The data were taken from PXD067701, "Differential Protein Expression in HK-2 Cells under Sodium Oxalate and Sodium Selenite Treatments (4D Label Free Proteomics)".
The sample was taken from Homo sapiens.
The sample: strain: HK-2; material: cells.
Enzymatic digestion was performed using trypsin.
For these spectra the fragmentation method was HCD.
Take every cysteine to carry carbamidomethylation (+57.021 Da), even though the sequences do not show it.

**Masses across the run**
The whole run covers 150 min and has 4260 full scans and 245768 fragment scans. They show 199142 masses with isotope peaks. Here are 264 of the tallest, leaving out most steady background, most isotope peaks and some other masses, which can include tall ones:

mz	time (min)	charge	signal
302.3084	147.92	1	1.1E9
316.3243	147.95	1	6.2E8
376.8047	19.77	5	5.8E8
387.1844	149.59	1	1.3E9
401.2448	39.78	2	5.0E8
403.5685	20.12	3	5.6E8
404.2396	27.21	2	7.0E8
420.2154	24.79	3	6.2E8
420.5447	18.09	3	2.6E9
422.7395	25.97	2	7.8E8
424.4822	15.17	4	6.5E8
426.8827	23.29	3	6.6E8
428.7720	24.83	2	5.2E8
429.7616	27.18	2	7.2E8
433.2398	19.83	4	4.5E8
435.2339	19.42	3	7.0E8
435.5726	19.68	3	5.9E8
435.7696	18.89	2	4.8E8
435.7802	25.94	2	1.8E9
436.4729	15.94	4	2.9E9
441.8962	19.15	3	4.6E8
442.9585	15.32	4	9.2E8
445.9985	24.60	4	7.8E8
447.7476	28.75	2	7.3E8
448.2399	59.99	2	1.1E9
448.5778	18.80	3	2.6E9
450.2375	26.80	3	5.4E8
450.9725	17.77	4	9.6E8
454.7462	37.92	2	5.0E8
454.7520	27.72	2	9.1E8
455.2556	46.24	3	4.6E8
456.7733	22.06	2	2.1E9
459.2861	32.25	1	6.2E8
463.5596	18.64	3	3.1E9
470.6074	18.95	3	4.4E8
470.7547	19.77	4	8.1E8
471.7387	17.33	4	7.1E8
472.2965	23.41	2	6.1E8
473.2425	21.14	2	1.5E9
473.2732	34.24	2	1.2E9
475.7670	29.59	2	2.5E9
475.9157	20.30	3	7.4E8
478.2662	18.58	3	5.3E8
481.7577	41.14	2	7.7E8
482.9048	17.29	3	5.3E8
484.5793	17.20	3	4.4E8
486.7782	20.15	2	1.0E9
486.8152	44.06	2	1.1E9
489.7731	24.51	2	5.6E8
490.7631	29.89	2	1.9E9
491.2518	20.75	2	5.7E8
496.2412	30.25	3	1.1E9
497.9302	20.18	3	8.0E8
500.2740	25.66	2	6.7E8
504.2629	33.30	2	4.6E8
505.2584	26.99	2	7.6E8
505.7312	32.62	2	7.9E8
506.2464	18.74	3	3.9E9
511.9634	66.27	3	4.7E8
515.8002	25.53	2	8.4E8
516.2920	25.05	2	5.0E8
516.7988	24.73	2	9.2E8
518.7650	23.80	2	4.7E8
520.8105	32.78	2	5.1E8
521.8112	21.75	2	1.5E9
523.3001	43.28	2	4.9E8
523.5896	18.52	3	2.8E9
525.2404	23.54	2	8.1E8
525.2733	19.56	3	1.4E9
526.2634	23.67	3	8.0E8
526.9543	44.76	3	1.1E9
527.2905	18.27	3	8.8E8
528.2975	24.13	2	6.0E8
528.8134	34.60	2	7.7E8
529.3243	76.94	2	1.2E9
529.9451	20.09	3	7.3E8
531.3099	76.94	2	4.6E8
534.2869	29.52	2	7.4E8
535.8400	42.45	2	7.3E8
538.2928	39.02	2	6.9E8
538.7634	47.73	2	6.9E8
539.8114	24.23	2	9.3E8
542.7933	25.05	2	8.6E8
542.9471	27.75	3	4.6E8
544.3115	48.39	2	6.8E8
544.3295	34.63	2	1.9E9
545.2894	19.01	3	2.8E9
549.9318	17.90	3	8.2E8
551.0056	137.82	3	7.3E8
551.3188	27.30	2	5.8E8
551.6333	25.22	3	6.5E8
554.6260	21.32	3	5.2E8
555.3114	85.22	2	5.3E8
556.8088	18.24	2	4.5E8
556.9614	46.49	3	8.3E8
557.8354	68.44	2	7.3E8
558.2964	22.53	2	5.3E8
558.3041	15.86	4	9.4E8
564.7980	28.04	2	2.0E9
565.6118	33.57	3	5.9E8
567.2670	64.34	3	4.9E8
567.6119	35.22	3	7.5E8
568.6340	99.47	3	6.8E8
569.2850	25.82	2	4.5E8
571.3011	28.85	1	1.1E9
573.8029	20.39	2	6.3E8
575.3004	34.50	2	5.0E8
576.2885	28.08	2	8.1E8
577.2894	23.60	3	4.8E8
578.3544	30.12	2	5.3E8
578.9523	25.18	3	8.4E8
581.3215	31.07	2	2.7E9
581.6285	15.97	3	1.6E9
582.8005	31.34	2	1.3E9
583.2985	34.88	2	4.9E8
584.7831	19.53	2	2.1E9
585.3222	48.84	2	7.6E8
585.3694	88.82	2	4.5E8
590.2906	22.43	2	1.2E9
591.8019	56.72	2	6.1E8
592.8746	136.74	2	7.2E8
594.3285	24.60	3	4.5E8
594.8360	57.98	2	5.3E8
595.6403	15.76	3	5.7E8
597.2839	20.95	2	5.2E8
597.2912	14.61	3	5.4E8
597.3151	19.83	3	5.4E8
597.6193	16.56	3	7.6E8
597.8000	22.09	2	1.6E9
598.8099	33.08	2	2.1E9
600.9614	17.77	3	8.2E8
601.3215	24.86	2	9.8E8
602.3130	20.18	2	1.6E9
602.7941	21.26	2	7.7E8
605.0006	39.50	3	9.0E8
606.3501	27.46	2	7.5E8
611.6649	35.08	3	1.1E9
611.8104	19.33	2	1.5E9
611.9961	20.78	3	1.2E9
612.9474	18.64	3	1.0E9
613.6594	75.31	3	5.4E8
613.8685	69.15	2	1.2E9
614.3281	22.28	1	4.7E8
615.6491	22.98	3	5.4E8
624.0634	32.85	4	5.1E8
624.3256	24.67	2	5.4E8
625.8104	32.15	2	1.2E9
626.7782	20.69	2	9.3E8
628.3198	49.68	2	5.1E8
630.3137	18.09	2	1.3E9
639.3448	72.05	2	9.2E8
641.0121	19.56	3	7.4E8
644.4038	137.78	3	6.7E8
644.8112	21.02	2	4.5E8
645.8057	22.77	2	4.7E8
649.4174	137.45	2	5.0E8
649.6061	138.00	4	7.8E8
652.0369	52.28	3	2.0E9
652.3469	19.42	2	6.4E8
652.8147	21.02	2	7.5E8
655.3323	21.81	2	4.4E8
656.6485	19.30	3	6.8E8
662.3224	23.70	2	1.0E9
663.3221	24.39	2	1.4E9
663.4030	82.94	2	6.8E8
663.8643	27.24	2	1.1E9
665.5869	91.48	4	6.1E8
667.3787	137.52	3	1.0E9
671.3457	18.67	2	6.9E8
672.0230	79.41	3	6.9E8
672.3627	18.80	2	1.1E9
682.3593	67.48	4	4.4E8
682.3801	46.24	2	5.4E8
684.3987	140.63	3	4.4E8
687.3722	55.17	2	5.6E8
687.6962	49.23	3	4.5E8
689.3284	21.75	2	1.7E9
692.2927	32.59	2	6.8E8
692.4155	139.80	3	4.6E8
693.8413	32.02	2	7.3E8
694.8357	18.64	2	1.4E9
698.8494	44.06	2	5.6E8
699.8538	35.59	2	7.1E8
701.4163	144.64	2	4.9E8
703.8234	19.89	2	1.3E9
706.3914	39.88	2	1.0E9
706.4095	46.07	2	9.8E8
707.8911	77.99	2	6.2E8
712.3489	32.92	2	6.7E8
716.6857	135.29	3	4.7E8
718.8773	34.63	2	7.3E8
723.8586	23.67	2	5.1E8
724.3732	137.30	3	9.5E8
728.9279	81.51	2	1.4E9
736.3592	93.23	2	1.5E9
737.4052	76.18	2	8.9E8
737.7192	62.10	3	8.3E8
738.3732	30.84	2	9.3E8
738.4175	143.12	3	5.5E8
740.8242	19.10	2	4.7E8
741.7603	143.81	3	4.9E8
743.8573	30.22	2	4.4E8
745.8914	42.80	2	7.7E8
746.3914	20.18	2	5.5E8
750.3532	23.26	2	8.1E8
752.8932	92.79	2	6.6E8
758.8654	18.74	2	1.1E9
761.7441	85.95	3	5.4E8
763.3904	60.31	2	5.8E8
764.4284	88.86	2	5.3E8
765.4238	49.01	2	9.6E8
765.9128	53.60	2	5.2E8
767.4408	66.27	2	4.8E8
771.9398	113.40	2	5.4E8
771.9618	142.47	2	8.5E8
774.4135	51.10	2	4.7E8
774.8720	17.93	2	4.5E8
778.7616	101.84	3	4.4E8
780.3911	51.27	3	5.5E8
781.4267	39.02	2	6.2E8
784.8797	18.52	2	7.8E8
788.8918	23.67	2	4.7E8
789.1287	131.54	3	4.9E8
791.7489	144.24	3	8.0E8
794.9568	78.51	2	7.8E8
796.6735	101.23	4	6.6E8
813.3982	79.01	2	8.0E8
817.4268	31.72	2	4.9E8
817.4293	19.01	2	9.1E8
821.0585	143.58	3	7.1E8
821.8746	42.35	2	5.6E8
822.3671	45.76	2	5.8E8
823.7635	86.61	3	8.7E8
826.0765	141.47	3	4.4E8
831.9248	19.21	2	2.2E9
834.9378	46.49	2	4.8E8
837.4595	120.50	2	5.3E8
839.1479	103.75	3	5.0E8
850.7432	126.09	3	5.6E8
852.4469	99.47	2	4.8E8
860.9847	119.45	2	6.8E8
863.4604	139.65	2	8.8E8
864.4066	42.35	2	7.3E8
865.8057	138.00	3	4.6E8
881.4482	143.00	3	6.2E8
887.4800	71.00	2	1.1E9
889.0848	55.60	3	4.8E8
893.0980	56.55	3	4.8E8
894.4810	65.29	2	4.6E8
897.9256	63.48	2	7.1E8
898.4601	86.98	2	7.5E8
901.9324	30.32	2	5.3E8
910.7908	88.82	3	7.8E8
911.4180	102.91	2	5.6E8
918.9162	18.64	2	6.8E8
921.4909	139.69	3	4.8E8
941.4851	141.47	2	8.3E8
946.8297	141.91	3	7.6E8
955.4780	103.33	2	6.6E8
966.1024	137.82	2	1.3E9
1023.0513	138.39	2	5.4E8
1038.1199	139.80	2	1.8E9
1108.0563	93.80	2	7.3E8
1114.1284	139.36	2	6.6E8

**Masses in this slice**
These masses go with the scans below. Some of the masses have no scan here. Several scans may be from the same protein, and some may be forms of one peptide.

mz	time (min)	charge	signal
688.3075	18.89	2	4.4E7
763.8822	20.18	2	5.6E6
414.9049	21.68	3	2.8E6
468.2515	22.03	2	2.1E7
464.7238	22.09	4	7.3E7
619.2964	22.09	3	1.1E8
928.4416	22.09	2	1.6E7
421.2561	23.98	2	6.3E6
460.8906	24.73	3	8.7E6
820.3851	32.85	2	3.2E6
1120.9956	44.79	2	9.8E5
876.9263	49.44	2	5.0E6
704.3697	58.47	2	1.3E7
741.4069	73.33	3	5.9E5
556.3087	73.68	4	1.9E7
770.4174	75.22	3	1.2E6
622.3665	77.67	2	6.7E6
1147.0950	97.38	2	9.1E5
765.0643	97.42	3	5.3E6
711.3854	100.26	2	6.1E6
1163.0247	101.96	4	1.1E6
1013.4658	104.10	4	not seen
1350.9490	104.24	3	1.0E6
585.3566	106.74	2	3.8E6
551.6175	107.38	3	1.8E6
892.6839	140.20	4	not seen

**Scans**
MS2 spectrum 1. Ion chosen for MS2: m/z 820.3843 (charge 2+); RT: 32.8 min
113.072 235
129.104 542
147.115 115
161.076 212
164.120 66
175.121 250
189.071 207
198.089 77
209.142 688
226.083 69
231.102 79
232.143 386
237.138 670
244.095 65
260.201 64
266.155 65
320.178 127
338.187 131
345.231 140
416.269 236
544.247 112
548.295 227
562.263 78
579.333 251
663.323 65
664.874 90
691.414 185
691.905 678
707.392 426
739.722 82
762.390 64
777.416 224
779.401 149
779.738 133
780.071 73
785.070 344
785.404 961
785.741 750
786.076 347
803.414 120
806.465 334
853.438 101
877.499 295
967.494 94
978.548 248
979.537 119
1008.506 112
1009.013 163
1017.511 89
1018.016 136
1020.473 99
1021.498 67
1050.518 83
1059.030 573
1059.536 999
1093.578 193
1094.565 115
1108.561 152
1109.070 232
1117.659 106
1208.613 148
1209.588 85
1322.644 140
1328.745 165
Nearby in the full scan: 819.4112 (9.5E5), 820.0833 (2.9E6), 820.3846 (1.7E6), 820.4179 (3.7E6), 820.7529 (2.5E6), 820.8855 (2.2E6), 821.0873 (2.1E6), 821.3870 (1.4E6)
Assigned peaks: y(1) +R = 175.12, y(2) +G = 232.14, y(3) +I = 345.23, y(4) +A = 416.27, y(5) +Y = 579.33, y(6) +Q = 707.39, y(7) +V = 806.47, y(8) +A = 877.50, y(9) +T = 978.55, y(10) +D = 1093.58, y(11) +D = 1208.61, y(12) +N = 1322.64, b(2) +GM = 189.07, a(2) = 161.08
ID: GMENDDTAVQYAIGR
Confidence: 99%

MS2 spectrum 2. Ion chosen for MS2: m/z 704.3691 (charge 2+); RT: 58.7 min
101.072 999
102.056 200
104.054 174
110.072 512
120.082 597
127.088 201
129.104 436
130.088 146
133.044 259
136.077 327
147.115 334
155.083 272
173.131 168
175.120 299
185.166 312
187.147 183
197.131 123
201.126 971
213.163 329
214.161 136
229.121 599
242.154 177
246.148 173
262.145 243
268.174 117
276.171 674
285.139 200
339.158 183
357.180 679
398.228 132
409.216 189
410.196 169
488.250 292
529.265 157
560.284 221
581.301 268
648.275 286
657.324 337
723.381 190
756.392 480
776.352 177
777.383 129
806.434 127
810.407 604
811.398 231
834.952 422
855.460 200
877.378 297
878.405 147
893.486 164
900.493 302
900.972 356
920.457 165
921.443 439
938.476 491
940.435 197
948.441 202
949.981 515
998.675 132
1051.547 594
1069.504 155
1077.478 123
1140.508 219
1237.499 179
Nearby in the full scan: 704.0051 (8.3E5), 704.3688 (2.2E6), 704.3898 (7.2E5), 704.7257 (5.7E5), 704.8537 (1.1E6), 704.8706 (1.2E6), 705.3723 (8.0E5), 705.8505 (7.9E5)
Assigned peaks: y(1) +K = 147.12, y(2) +D = 262.15, y(3) +F = 409.22, y(6) +SNL = 723.38, y(7) +S = 810.41, y(8) +Q = 938.48, y(9) +I = 1051.55, b(2) +DL = 229.12, b(3) +Q = 357.18, y(1)-H2O = 129.10, y(1)-NH3 = 130.09, y(8)-H2O = 920.46, y(8)-NH3 = 921.44, b(5)-NH3 = 581.30, a(2) = 201.13, Q immonium = 101.07, F immonium = 120.08
ID: DLQIQSSNLFDK
Confidence: 99%

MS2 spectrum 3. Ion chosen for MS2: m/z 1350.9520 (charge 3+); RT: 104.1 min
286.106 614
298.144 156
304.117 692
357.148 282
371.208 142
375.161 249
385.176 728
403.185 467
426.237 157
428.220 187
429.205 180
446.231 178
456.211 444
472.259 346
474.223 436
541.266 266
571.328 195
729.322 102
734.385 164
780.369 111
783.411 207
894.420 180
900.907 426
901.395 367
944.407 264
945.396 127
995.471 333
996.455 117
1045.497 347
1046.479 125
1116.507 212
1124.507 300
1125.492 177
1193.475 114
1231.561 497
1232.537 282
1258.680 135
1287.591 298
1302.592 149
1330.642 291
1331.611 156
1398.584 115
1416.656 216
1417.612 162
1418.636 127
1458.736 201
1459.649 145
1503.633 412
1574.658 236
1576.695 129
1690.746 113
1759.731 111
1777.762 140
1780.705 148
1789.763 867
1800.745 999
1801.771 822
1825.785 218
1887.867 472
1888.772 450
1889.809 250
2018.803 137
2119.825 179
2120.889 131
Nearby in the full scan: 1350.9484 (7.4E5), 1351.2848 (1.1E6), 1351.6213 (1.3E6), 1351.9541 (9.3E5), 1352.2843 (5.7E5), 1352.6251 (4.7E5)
Assigned peaks: y(3) +SHK = 371.21, y(4) +T = 472.26, y(5) +V = 571.33, y(6) +Y = 734.39, y(7) +C = 894.42, y(8) +T = 995.47, y(9) +E = 1124.51, y(10) +Y = 1287.59, y(12) +SE = 1503.63, y(13) +A = 1574.66, y(15) +PE = 1800.75, y(15)++ = 900.91, y(16)++ +S = 944.41, y(21)++ = 1231.56, y(27)++ = 1576.70, b(3) +SDT = 304.12, b(4) +V = 403.19, b(5) +A = 474.22, y(11)-H2O = 1398.58, b(3)-H2O = 286.11, b(4)-H2O = 385.18, b(5)-H2O = 456.21, b(11)-H2O = 996.46, a(5) = 446.23, int(PEA) = 298.14, int(PGTGI) = 426.24, int(PGTGID) = 541.27
ID: SDTVAPGTGIDLEFDADVQTMSPEASEYETCYVTSHK
Confidence: 90%

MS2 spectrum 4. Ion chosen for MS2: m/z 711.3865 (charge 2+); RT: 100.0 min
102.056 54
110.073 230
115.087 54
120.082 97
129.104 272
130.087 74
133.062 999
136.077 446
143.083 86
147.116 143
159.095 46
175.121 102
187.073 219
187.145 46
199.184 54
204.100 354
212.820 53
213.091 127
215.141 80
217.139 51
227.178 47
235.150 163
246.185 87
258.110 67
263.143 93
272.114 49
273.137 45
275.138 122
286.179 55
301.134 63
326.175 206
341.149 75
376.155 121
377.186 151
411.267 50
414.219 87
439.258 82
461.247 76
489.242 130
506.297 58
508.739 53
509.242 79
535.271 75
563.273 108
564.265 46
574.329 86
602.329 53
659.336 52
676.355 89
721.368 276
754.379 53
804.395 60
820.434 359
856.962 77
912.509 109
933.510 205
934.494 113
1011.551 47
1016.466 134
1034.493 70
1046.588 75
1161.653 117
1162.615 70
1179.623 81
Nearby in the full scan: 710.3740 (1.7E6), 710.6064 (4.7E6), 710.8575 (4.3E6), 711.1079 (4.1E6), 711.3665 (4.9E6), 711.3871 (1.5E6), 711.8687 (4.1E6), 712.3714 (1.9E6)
Assigned peaks: y(1) +R = 175.12, y(7) = 721.37, y(8) +V = 820.43, y(9) +I = 933.51, y(10) +L = 1046.59, y(11) +D = 1161.65, b(3) +YPD = 376.16, b(4) +L = 489.24, b(5) +I = 602.33, a(4) = 461.25, a(5) = 574.33, int(PDL) = 326.18, int(PDLI) = 439.26, F immonium = 120.08, Y immonium = 136.08
ID: YPDLIVGAFGVDR
Confidence: 70%

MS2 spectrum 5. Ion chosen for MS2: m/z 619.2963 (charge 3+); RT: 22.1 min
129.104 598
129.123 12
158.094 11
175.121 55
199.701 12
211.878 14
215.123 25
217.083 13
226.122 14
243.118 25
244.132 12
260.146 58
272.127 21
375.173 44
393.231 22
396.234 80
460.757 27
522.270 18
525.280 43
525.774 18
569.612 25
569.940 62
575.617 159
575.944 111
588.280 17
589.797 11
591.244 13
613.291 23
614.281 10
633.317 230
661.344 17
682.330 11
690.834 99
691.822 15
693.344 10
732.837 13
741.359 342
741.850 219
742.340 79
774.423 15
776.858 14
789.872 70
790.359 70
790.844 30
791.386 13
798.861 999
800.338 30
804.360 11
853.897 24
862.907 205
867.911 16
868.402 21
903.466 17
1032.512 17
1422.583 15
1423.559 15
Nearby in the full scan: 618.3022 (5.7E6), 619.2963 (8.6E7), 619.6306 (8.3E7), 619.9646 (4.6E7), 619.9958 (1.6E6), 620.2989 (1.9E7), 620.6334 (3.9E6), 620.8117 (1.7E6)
Assigned peaks: y(1) +R = 175.12, y(3) +AF = 393.23, y(4) +E = 522.27, y(6)++ +IR = 396.23, y(7)++ +E = 460.76, y(8)++ +E = 525.28, y(9)++ +E = 589.80, y(10)++ +S = 633.32, y(11)++ +D = 690.83, y(12)++ +T = 741.36, y(13)++ +D = 798.86, y(14)++ +K = 862.91, y(14)+++ = 575.62, b(2) +MK = 260.15, b(3) +D = 375.17, b(5) +TD = 591.24, y(1)-NH3 = 158.09, y(5)-NH3 = 661.34, y(6)-NH3 = 774.42, y(7)-NH3 = 903.47, y(8)-NH3 = 1032.51, y(11)-NH3++ = 682.33, y(12)-NH3++ = 732.84, y(13)-H2O++ = 789.87, y(13)-NH3++ = 790.36, y(14)-H2O++ = 853.90, b(2)-NH3 = 243.12, precursor-H2O+++ = 613.29, int(DT) = 217.08, int(KD) = 244.13
ID: MKDTDSEEEIREAFR
Confidence: 99%

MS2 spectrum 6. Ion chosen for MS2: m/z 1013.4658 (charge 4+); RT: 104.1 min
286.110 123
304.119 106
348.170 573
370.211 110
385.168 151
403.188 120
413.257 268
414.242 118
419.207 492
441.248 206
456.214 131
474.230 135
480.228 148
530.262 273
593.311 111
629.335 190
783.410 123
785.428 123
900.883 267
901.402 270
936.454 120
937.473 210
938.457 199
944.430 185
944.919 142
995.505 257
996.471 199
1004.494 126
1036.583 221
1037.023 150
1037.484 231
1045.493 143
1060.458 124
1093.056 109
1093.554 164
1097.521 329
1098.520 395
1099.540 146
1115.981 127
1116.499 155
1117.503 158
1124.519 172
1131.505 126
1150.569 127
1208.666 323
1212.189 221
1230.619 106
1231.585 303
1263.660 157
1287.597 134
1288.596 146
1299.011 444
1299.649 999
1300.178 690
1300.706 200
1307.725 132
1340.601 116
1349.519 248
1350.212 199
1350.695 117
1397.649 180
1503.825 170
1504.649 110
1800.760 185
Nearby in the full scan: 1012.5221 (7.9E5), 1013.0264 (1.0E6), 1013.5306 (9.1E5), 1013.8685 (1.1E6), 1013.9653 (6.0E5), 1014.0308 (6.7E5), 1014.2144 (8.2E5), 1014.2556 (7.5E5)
The same neutral mass as scan 3, in a different charge state and at about the same time. Shared peaks include scan 3's b(3), b(4), b(5), y(9), y(10) and y(15).
Assigned peaks: y(9) = 1124.52, y(10) +Y = 1287.60, y(15) = 1800.76, y(15)++ = 900.88, y(16)++ +S = 944.43, y(18)++ +TM = 1060.46, b(3) +SDT = 304.12, b(4) +V = 403.19, b(5) +A = 474.23, y(19)-NH3++ = 1115.98, b(3)-H2O = 286.11, b(4)-H2O = 385.17, b(5)-H2O = 456.21, b(11)-H2O = 996.47, y(10) M+1 = 1288.60
ID: SDTVAPGTGIDLEFDADVQTMSPEASEYETCYVTSHK
Confidence: 60%

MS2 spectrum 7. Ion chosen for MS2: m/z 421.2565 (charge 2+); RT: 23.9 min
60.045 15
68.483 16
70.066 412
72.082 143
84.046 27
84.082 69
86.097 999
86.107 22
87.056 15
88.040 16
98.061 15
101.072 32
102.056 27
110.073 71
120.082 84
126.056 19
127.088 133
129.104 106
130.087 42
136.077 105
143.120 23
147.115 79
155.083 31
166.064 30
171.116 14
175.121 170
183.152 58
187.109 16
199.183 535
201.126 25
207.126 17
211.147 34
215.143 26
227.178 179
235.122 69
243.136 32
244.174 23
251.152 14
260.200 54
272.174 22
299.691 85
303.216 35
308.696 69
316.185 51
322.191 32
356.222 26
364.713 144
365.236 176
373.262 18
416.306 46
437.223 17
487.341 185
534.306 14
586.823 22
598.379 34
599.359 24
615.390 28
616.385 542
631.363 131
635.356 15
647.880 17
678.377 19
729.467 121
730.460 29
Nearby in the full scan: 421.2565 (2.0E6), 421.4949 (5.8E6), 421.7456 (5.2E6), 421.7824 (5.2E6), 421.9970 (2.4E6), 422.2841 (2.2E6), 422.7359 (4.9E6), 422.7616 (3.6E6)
Assigned peaks: y(1) +R = 175.12, y(2) +P = 272.17, y(4) +YV = 534.31, y(5) +P = 631.36, y(5)++ = 316.19, y(6)++ +P = 364.71, b(2) +IP = 211.15, a(2) = 183.15, P immonium = 70.07, V immonium = 72.08, L/I immonium = 86.10, Y immonium = 136.08
ID: IPPYVPR
Confidence: 55%

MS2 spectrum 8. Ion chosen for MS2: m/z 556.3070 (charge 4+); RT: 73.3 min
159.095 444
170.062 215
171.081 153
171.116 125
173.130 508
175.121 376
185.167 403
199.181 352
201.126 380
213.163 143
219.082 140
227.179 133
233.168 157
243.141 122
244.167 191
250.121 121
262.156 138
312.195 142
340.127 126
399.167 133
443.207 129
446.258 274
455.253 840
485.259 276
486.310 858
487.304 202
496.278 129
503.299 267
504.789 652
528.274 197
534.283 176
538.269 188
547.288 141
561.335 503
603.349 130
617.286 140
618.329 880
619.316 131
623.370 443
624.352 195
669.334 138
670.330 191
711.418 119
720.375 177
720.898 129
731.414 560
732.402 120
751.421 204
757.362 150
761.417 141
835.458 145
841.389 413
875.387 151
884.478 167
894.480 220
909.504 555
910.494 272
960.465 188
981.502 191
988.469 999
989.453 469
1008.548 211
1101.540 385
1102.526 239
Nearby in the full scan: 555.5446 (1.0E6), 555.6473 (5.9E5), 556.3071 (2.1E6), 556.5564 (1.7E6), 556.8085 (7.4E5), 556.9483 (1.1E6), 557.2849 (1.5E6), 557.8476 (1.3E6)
Assigned peaks: y(1) +R = 175.12, y(4) +PTL = 486.31, y(5) +H = 623.37, y(6) +Q = 751.42, y(8) +GT = 909.50, y(8)++ = 455.25, y(9) +V = 1008.55, y(9)++ = 504.79, y(10)++ +L = 561.34, b(2) +IS = 201.13, b(4) +FH = 485.26, b(6) +PS = 669.33, b(8) +GD = 841.39, b(9) +F = 988.47, b(10) +I = 1101.54, y(7)-NH3 = 835.46, y(9)-NH3++ = 496.28, a(2) = 173.13, a(9) = 960.47, int(LV-CO) = 185.17, int(IL-CO) = 199.18, int(LV) = 213.16, int(IL) = 227.18, int(PTL) = 312.20
ID: ISFHPSGDFILVGTQHPTLR
Confidence: 99%

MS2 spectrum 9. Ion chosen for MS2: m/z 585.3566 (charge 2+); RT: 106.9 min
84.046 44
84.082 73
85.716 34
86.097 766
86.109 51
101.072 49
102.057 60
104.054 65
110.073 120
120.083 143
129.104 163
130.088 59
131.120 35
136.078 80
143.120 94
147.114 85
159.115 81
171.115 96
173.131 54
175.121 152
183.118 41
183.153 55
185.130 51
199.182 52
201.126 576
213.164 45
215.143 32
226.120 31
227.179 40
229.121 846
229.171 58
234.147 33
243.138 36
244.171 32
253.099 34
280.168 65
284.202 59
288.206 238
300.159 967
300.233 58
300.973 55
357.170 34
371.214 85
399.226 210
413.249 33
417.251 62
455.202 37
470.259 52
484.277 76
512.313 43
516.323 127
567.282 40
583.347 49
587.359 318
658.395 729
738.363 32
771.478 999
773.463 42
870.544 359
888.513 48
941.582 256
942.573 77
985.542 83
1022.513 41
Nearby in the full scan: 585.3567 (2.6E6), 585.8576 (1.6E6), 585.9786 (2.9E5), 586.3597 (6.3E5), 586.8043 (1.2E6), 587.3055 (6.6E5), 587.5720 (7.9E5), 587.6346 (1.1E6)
Assigned peaks: y(1) +R = 175.12, y(2) +I = 288.21, y(3) +E = 417.25, y(4) +V = 516.32, y(5) +A = 587.36, y(6) +A = 658.40, y(7) +L = 771.48, y(8) +V = 870.54, y(9) +A = 941.58, b(2) +DL = 229.12, b(3) +A = 300.16, b(4) +V = 399.23, b(5) +L = 512.31, b(6) +A = 583.35, a(2) = 201.13, int(AV-CO) = 143.12, int(AV) = 171.12, int(LA) = 185.13, int(VL) = 213.16, int(EI-CO) = 215.14, int(EI) = 243.14, int(LAV) = 284.20, E-H2O immonium = 84.05, L/I immonium = 86.10, E immonium = 102.06
ID: DLAVLAAVEIR
Confidence: 99%

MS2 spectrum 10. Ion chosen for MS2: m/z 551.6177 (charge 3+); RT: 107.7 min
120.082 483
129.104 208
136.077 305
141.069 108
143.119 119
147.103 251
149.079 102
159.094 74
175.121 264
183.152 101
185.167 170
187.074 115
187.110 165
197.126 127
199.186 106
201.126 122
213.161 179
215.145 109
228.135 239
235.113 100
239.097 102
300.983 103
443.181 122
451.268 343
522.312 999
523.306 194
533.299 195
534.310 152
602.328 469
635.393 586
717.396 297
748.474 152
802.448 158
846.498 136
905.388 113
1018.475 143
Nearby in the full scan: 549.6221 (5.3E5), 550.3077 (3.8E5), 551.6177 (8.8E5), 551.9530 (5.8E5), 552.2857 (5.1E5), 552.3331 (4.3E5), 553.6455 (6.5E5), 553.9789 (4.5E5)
Assigned peaks: y(1) +R = 175.12, y(3) +YL = 451.27, y(4) +A = 522.31, y(5) +I = 635.39, y(6) +L = 748.47, b(3) +GGL = 228.14, Y immonium = 136.08
ID: GGLMQCEELIAYLR
Confidence: 90%

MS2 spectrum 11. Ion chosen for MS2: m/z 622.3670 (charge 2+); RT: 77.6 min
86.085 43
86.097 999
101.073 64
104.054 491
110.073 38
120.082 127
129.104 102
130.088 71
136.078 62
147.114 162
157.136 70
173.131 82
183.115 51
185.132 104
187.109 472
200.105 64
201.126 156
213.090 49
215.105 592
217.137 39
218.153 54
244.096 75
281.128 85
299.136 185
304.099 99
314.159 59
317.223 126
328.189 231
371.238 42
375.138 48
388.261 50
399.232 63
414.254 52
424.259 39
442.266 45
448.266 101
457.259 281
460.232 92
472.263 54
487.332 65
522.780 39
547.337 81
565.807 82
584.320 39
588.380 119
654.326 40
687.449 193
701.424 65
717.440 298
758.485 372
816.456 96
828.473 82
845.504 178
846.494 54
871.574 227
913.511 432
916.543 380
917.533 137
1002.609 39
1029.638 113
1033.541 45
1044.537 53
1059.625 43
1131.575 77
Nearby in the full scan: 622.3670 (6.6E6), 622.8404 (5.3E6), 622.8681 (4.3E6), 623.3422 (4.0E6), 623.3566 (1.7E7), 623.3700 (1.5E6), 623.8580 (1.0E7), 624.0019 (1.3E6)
Assigned peaks: y(1) +K = 147.11, y(3) +AV = 317.22, y(4) +M = 448.27, y(5) +V = 547.34, y(7) +GI = 717.44, y(8) +Q = 845.50, y(9) +A = 916.54, y(10) +I = 1029.64, b(2) +DV = 215.11, b(3) +I = 328.19, b(4) +A = 399.23, b(6) +QG = 584.32, y(1)-H2O = 129.10, y(1)-NH3 = 130.09, y(8)-NH3 = 828.47, a(2) = 187.11, int(IA-CO) = 157.14, int(IA) = 185.13, int(AQ) = 200.11, L/I immonium = 86.10, Q immonium = 101.07, M immonium = 104.05
ID: DVIAQGIVMAVK
Confidence: 98%

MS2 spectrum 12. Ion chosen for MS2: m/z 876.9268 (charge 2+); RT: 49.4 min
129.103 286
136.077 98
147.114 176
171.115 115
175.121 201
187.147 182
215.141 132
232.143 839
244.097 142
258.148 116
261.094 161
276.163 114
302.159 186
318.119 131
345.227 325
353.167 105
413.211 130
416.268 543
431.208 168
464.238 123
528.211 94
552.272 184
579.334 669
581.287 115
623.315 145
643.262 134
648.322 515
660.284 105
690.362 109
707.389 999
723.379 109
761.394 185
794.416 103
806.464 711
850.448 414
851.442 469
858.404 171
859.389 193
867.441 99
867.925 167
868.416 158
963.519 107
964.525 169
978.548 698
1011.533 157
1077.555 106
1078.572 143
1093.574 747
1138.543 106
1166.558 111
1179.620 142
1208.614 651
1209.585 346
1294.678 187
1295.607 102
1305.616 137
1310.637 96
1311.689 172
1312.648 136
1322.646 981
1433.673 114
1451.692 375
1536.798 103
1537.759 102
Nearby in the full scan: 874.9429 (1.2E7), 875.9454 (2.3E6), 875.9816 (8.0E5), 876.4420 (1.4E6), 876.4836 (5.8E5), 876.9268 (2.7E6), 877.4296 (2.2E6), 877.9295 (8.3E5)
Against scan 1, this peptide measures about 113.08 Da heavier. The peaks in common include that scan's y(4), y(5), y(6), y(7), y(9), y(10), y(11) and y(12). Shifted by that mass: that scan's b(2) to 302.16 (b(3) here).
Assigned peaks: y(1) +R = 175.12, y(2) +G = 232.14, y(3) +I = 345.23, y(4) +A = 416.27, y(5) +Y = 579.33, y(6) +Q = 707.39, y(7) +V = 806.46, y(9) +TA = 978.55, y(10) +D = 1093.57, y(11) +D = 1208.61, y(12) +N = 1322.65, y(13) +E = 1451.69, b(2) +LG = 171.12, b(3) +M = 302.16, b(4) +E = 431.21, b(6) +ND = 660.28, y(6)-NH3 = 690.36, y(12)-NH3 = 1305.62, y(13)-H2O = 1433.67, b(5)-NH3 = 528.21, precursor-H2O++ = 867.93, precursor-NH3++ = 868.42, int(EN) = 244.10, int(ME) = 261.09, Y immonium = 136.08
ID: LGMENDDTAVQYAIGR
Confidence: 99%

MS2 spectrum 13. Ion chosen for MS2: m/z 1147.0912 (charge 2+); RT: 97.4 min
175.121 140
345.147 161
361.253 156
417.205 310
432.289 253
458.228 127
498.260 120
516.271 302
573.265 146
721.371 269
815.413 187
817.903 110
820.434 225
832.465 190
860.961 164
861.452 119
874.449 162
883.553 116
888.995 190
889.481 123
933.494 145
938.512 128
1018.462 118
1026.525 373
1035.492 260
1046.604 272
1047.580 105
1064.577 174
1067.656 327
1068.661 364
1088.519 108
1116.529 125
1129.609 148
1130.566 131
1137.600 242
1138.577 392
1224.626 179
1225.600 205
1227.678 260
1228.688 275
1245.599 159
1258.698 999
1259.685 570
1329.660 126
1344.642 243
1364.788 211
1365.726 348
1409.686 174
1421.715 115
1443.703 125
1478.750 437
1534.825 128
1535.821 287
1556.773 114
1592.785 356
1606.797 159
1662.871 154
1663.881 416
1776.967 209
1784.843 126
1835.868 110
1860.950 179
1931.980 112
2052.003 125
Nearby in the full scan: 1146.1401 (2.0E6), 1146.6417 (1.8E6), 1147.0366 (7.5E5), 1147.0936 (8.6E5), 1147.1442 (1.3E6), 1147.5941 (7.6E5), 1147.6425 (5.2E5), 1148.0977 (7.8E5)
Assigned peaks: y(1) +R = 175.12, y(7) = 721.37, y(8) +V = 820.43, y(10) +LI = 1046.60, y(12) +PD = 1258.70, y(13) +Y = 1421.72, y(14) +G = 1478.75, y(15) +N = 1592.79, y(16)++ +K = 860.96, b(4) = 345.15, b(5) +I = 458.23, b(6) +D = 573.27, b(10) = 1035.49, b(16)++ = 815.41, y(18)-NH3 = 1931.98, b(10)-NH3 = 1018.46, precursor-NH3++ = 1138.58
ID: GATDIDKNGYPDLIVGAFGVDR
Confidence: 99%

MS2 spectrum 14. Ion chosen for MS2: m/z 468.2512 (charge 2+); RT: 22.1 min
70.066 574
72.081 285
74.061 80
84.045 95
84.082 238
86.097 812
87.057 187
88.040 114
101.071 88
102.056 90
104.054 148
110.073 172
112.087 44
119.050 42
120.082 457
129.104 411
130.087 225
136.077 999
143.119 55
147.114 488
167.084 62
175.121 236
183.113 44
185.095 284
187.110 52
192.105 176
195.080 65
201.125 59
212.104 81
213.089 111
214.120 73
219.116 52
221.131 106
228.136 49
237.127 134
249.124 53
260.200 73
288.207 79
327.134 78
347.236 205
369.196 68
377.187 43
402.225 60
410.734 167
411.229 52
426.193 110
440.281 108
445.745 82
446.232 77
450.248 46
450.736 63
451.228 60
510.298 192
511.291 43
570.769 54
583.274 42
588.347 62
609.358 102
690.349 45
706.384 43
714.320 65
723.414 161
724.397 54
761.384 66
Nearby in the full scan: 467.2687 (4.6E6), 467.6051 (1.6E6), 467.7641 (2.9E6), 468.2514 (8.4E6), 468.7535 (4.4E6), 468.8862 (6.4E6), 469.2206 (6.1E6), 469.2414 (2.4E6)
Assigned peaks: y(1) +K = 147.11, y(2) +I = 260.20, y(3) +S = 347.24, y(4) +Y = 510.30, y(5) +V = 609.36, y(6) +N = 723.41, y(7)++ +P = 410.73, b(2) +DP = 213.09, b(3) +N = 327.13, y(1)-H2O = 129.10, y(1)-NH3 = 130.09, y(6)-NH3 = 706.38, y(7)-NH3++ = 402.23, b(2)-H2O = 195.08, a(1) = 88.04, a(2) = 185.10, int(SI-H2O) = 183.11, int(SI) = 201.13, int(PN) = 212.10, int(NV) = 214.12, int(NVY) = 377.19, P immonium = 70.07, V immonium = 72.08, K-NH3 immonium = 84.08, L/I immonium = 86.10, N immonium = 87.06, Y immonium = 136.08
ID: DPNVYSIK
Confidence: 99%

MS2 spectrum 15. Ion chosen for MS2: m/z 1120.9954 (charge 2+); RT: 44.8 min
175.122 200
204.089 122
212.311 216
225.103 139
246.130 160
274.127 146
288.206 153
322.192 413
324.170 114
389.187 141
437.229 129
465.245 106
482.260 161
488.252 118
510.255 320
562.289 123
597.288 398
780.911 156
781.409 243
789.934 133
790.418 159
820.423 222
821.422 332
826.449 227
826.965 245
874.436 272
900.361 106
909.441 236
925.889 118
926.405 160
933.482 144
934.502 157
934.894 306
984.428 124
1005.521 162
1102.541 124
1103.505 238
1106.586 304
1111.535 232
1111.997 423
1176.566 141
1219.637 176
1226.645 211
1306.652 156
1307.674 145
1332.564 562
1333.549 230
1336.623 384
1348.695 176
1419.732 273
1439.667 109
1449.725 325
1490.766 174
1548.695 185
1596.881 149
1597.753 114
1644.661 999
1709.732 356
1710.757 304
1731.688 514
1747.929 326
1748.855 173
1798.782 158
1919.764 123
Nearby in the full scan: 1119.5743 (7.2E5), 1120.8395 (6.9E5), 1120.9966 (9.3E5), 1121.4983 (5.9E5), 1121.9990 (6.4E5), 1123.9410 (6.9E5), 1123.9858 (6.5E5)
Assigned peaks: y(1) +R = 175.12, y(2) +F = 322.19, y(7) = 900.36, y(11) = 1332.56, y(14) +PTN = 1644.66, y(15) +S = 1731.69, y(16)++ +H = 934.89, y(17)++ +V = 984.43, b(2) +CI = 274.13, b(4) +VH = 510.26, b(5) +S = 597.29, b(8) +PTN = 909.44, b(17) = 1919.76, y(16)-H2O++ = 925.89, a(2) = 246.13, a(4) = 482.26, precursor-H2O++ = 1112.00, int(VHS) = 324.17
ID: CIVHSPTNPGFMTCSDDFR
Confidence: 90%

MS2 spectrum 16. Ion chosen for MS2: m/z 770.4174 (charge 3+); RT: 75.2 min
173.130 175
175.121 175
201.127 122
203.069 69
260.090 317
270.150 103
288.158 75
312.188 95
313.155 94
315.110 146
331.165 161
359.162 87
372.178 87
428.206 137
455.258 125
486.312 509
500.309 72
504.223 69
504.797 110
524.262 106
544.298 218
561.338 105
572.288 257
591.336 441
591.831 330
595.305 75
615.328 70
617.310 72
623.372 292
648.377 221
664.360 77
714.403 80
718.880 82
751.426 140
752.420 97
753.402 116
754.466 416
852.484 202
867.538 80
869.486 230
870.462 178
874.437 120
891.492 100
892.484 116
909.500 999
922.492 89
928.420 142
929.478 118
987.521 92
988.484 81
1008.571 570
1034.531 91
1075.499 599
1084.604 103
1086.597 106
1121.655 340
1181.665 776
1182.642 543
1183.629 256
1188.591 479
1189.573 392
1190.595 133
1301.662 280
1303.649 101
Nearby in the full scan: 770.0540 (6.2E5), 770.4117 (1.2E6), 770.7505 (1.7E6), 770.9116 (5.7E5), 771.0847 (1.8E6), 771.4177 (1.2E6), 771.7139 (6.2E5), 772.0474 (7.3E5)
Compared with scan 8, the neutral mass is about 87.03 Da heavier. Shared peaks include scan 8's y(4), y(5), y(6), y(8), y(8)++, y(9), y(9)++ and y(10)++. Moved by the same mass: scan 8's b(2) to 288.16 (b(3) here), b(4) to 572.29 (b(5) here), b(8) to 928.42 (b(9) here), b(9) to 1075.50 (b(10) here), b(10) to 1188.59 (b(11) here).
Assigned peaks: y(1) +R = 175.12, y(4) +PTL = 486.31, y(5) +H = 623.37, y(5)++ = 312.19, y(6) +Q = 751.43, y(7) +T = 852.48, y(8) +G = 909.50, y(8)++ = 455.26, y(9) +V = 1008.57, y(9)++ = 504.80, y(10) +L = 1121.66, y(10)++ = 561.34, y(16)++ = 869.49, b(2) +SI = 201.13, b(3) +S = 288.16, b(5) +FH = 572.29, b(9) = 928.42, b(10) +F = 1075.50, b(11) +I = 1188.59, b(12) +L = 1301.66, y(8)-H2O = 891.49, y(8)-NH3 = 892.48, y(17)-NH3++ = 929.48, b(3)-H2O = 270.15, a(2) = 173.13, a(5) = 544.30, int(SGD) = 260.09
ID: SISFHPSGDFILVGTQHPTLR
Confidence: 99%

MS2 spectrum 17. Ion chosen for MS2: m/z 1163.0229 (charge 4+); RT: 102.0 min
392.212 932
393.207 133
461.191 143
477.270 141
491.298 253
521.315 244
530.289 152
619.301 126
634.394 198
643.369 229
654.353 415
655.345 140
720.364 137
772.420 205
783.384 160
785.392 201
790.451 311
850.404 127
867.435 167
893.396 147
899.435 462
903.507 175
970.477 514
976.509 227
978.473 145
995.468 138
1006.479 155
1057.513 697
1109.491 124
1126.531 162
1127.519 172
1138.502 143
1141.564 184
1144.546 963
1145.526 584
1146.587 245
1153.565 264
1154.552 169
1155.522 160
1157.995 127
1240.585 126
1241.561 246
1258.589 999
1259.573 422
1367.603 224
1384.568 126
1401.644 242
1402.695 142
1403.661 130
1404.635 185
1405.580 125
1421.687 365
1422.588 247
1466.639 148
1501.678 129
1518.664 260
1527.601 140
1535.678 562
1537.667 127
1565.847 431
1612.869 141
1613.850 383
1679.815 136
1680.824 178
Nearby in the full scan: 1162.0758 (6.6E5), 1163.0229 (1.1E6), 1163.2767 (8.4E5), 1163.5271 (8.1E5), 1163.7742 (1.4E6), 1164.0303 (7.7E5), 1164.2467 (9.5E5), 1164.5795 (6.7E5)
Assigned peaks: y(4) = 392.21, y(6) +YV = 654.35, y(7) +M = 785.39, y(7)++ = 393.21, y(8) +N = 899.44, y(9) +A = 970.48, y(10) +S = 1057.51, y(11) +S = 1144.55, y(12) +N = 1258.59, y(14) +NY = 1535.68, b(5) = 619.30, b(6) +T = 720.36, b(7) +F = 867.44, b(8) +Q = 995.47, b(9) +C = 1155.52, b(11) +FV = 1401.64, y(11)-H2O = 1126.53, y(11)-NH3 = 1127.52, y(12)-H2O = 1240.59, y(12)-NH3 = 1241.56, y(13)-H2O = 1403.66, y(13)-NH3 = 1404.64, y(14)-NH3 = 1518.66, b(7)-NH3 = 850.40, b(8)-NH3 = 978.47, b(9)-NH3 = 1138.50
ID: LYDINTFQCFVSCNPQDQHTDAICSVNYNSSANMYVTGSK
Confidence: 90%

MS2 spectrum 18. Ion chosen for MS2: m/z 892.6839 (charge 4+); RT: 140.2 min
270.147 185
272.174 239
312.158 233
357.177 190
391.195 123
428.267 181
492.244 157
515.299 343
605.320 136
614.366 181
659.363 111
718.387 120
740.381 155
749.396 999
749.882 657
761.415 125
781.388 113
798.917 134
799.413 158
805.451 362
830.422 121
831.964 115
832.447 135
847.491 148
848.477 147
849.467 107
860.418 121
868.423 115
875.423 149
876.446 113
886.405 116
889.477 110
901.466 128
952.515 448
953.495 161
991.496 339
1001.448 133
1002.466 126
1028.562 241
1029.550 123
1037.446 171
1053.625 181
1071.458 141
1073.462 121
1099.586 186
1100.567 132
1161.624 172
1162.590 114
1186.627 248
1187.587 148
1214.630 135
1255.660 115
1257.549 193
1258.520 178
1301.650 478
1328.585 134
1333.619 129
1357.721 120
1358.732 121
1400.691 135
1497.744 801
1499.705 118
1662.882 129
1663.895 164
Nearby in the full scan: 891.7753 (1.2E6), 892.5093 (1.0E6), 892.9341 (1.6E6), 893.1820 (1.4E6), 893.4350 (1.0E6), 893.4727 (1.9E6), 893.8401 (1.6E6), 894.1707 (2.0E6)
Assigned peaks: y(2) +PR = 272.17, y(4) +GV = 428.27, y(5) +S = 515.30, y(6) +V = 614.37, y(9) +DDF = 991.50
ID: TAQAIFDDSYLGYSVAVGDFNGDGIDDFVSGVPR
Confidence: 60%

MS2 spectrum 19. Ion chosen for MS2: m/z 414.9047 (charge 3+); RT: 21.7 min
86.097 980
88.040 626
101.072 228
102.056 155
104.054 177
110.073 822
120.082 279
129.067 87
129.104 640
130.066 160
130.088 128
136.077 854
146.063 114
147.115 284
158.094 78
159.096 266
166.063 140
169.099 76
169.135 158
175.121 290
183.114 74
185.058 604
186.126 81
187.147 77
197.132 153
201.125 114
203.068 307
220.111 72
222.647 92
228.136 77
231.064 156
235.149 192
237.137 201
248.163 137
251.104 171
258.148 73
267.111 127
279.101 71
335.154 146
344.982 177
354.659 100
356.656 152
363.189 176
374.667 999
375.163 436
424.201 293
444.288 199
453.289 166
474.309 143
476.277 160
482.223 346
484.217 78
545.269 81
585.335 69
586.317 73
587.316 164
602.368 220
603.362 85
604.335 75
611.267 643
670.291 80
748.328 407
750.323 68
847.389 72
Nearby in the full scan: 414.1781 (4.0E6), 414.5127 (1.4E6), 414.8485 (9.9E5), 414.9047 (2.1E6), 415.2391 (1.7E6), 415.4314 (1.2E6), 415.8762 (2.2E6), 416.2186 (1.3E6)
Assigned peaks: y(1) +K = 147.12, y(3) +SE = 363.19, y(4) +L = 476.28, y(5) +Q = 604.34, b(2) +AG = 129.07, b(5) +KPV = 453.29, y(1)-H2O = 129.10, y(1)-NH3 = 130.09, y(2)-H2O = 258.15, y(2)-NH3++ = 130.07, y(5)-H2O = 586.32, y(5)-NH3 = 587.32, b(3)-H2O++ = 120.08, b(4)-NH3++ = 169.10, a(2) = 101.07, L/I immonium = 86.10, E immonium = 102.06
ID: AGKPVWQLSEK
Confidence: 98%

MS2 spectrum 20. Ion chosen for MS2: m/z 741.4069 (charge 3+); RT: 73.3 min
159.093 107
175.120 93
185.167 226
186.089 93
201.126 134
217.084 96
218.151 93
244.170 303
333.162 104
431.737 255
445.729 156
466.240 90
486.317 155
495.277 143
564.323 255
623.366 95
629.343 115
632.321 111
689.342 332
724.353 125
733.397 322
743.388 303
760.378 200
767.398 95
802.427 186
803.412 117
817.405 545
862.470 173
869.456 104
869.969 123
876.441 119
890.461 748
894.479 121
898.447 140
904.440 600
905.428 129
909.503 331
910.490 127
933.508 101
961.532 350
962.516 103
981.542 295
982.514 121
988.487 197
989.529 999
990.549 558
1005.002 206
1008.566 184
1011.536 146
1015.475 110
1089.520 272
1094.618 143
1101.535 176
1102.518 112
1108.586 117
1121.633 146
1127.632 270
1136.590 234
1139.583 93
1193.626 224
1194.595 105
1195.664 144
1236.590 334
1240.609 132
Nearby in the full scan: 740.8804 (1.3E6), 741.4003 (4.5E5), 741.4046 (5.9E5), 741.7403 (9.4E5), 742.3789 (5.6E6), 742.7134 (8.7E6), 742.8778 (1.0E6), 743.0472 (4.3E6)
Same neutral mass as scan 8, at another charge and at about the same time. Recurring here: scan 8's b(2), b(10), y(1), y(5), y(8) and y(9).
Assigned peaks: y(1) +R = 175.12, y(5) = 623.37, y(8) +GTQ = 909.50, y(9) +V = 1008.57, y(10) +L = 1121.63, y(16)++ = 869.46, y(18)++ +FH = 1011.54, b(2) +IS = 201.13, b(10) = 1101.54, y(6)-H2O = 733.40, y(9)-H2O = 990.55
ID: ISFHPSGDFILVGTQHPTLR
Confidence: 70%

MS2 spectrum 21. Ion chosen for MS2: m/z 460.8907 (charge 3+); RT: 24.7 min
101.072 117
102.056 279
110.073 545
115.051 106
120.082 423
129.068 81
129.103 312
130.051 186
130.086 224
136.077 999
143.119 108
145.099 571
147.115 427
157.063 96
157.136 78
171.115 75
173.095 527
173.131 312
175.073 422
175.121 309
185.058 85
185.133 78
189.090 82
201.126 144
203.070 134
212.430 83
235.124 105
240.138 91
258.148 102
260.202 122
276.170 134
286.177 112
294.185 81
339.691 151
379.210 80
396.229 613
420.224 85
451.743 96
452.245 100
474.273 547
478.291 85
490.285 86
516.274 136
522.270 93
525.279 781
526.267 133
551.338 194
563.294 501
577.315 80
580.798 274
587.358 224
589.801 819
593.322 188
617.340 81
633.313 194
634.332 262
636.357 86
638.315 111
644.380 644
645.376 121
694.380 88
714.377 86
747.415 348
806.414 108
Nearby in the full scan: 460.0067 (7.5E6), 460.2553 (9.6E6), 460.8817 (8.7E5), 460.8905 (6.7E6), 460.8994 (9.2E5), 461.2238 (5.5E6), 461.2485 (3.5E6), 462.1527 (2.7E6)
Relative to scan 5, the neutral mass is about 475.22 Da lighter. Recurring here: that scan's y(1), y(4), y(6)++, y(8)++, y(9)++ and y(10)++.
Assigned peaks: y(1) +R = 175.12, y(4) +EAF = 522.27, y(5)++ +R = 339.69, y(6)++ +I = 396.23, y(8)++ +EE = 525.28, y(9)++ +E = 589.80, y(10)++ +S = 633.31, b(2) +DS = 203.07, y(7)-H2O++ = 451.74, y(7)-NH3++ = 452.25, y(8)-H2O++ = 516.27, y(9)-H2O++ = 580.80, b(2)-H2O = 185.06, a(2) = 175.07, E immonium = 102.06, F immonium = 120.08
ID: DSEEEIREAFR
Confidence: 99%

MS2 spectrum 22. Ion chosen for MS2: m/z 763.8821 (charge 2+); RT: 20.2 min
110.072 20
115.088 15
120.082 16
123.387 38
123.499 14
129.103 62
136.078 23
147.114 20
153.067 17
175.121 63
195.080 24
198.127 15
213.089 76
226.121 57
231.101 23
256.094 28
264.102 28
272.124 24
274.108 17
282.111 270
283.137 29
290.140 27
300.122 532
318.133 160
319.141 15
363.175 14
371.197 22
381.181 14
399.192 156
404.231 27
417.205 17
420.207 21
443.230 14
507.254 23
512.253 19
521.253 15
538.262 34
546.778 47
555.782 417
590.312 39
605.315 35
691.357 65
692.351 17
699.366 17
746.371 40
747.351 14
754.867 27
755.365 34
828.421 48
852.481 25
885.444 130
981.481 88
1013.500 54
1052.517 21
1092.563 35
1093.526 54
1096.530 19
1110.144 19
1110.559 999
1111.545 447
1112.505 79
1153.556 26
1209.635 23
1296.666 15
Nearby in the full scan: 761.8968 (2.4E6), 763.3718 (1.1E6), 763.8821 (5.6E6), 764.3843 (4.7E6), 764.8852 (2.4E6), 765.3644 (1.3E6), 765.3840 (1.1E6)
Assigned peaks: y(1) +R = 175.12, y(3) +TQ = 404.23, y(4) +W = 590.31, y(5) +T = 691.36, y(6) +H = 828.42, y(7) +G = 885.44, y(7)++ = 443.23, y(8) +Q = 1013.50, y(8)++ = 507.25, y(9) +P = 1110.56, y(9)++ = 555.78, y(10) +V = 1209.64, y(10)++ = 605.32, y(11) +S = 1296.67, y(12)++ +T = 699.37, b(2) +[+42.0106]-ST = 231.10, b(3) +S = 318.13, b(4) +V = 417.21, y(9)-NH3 = 1093.53, y(9)-H2O++ = 546.78, b(2)-H2O = 213.09, b(3)-H2O = 300.12, b(4)-H2O = 399.19, a(3) = 290.14, precursor-H2O++ = 754.87, precursor-NH3++ = 755.37, int(PQ-CO) = 198.13, int(PQ) = 226.12, int(PQGH) = 420.21, int(PQGHT) = 521.25, H immonium = 110.07
ID: [+42.0106]-STSVPQGHTWTQR
Confidence: 99%

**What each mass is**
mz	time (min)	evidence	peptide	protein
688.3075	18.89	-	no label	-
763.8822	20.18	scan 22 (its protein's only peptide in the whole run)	[+42.0106]-STSVPQGHTWTQR	COA4 (rests on one peptide)
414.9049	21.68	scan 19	AGKPVWQLSEK	NUP98
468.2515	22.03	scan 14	DPNVYSIK	ITGAV
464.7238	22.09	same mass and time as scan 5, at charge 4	MKDTDSEEEIREAFR	CALM1
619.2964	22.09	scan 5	MKDTDSEEEIREAFR	CALM1
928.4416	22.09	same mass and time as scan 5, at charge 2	MKDTDSEEEIREAFR	CALM1
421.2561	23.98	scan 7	IPPYVPR (uncertain)	EPS8, if the peptide is right
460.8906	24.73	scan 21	DSEEEIREAFR	CALM1
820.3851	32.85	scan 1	GMENDDTAVQYAIGR	CSTF1
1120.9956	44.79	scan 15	CIVHSPTNPGFMTCSDDFR	CSTF1
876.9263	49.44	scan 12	LGMENDDTAVQYAIGR	CSTF1
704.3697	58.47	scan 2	DLQIQSSNLFDK	ITGAV
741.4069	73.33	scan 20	ISFHPSGDFILVGTQHPTLR (uncertain)	CSTF1, if the peptide is right
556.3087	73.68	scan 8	ISFHPSGDFILVGTQHPTLR	CSTF1
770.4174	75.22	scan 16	SISFHPSGDFILVGTQHPTLR	CSTF1
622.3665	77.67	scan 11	DVIAQGIVMAVK	SUCLA2
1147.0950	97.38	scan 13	GATDIDKNGYPDLIVGAFGVDR	ITGAV
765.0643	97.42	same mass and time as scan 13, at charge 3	GATDIDKNGYPDLIVGAFGVDR	ITGAV
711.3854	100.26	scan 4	YPDLIVGAFGVDR (uncertain)	ITGAV, if the peptide is right
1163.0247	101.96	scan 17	LYDINTFQCFVSCNPQDQHTDAICSVNYNSSANMYVTGSK	CSTF1
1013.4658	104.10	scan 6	SDTVAPGTGIDLEFDADVQTMSPEASEYETCYVTSHK (uncertain)	CSTF1, if the peptide is right
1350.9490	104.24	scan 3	SDTVAPGTGIDLEFDADVQTMSPEASEYETCYVTSHK	CSTF1
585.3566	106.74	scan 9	DLAVLAAVEIR	ITGAV
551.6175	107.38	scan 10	GGLMQCEELIAYLR	ITGAV
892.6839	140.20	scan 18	TAQAIFDDSYLGYSVAVGDFNGDGIDDFVSGVPR (uncertain)	ITGAV, if the peptide is right

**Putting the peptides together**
- Scans 1, 3, 8, 12, 15, 16 and 17: 7 peptides of Cleavage stimulation factor subunit 1 (CSTF1, Q05048). These scans cover residues 56-108, 222-282 and 402-420 of its 431 residues. Scans 6 and 20 may belong here too.
- Scans 2, 9, 10, 13 and 14: 5 peptides of Integrin alpha-V (ITGAV, P06756). These scans cover residues 226-233, 440-461, 560-573, 744-755 and 765-775 of its 1048 residues. Scans 4 and 18 may belong here too.
- Scans 5 and 21: 2 peptides of Calmodulin-1 (CALM1, P0DP23). These scans cover residues 77-91 of its 149 residues.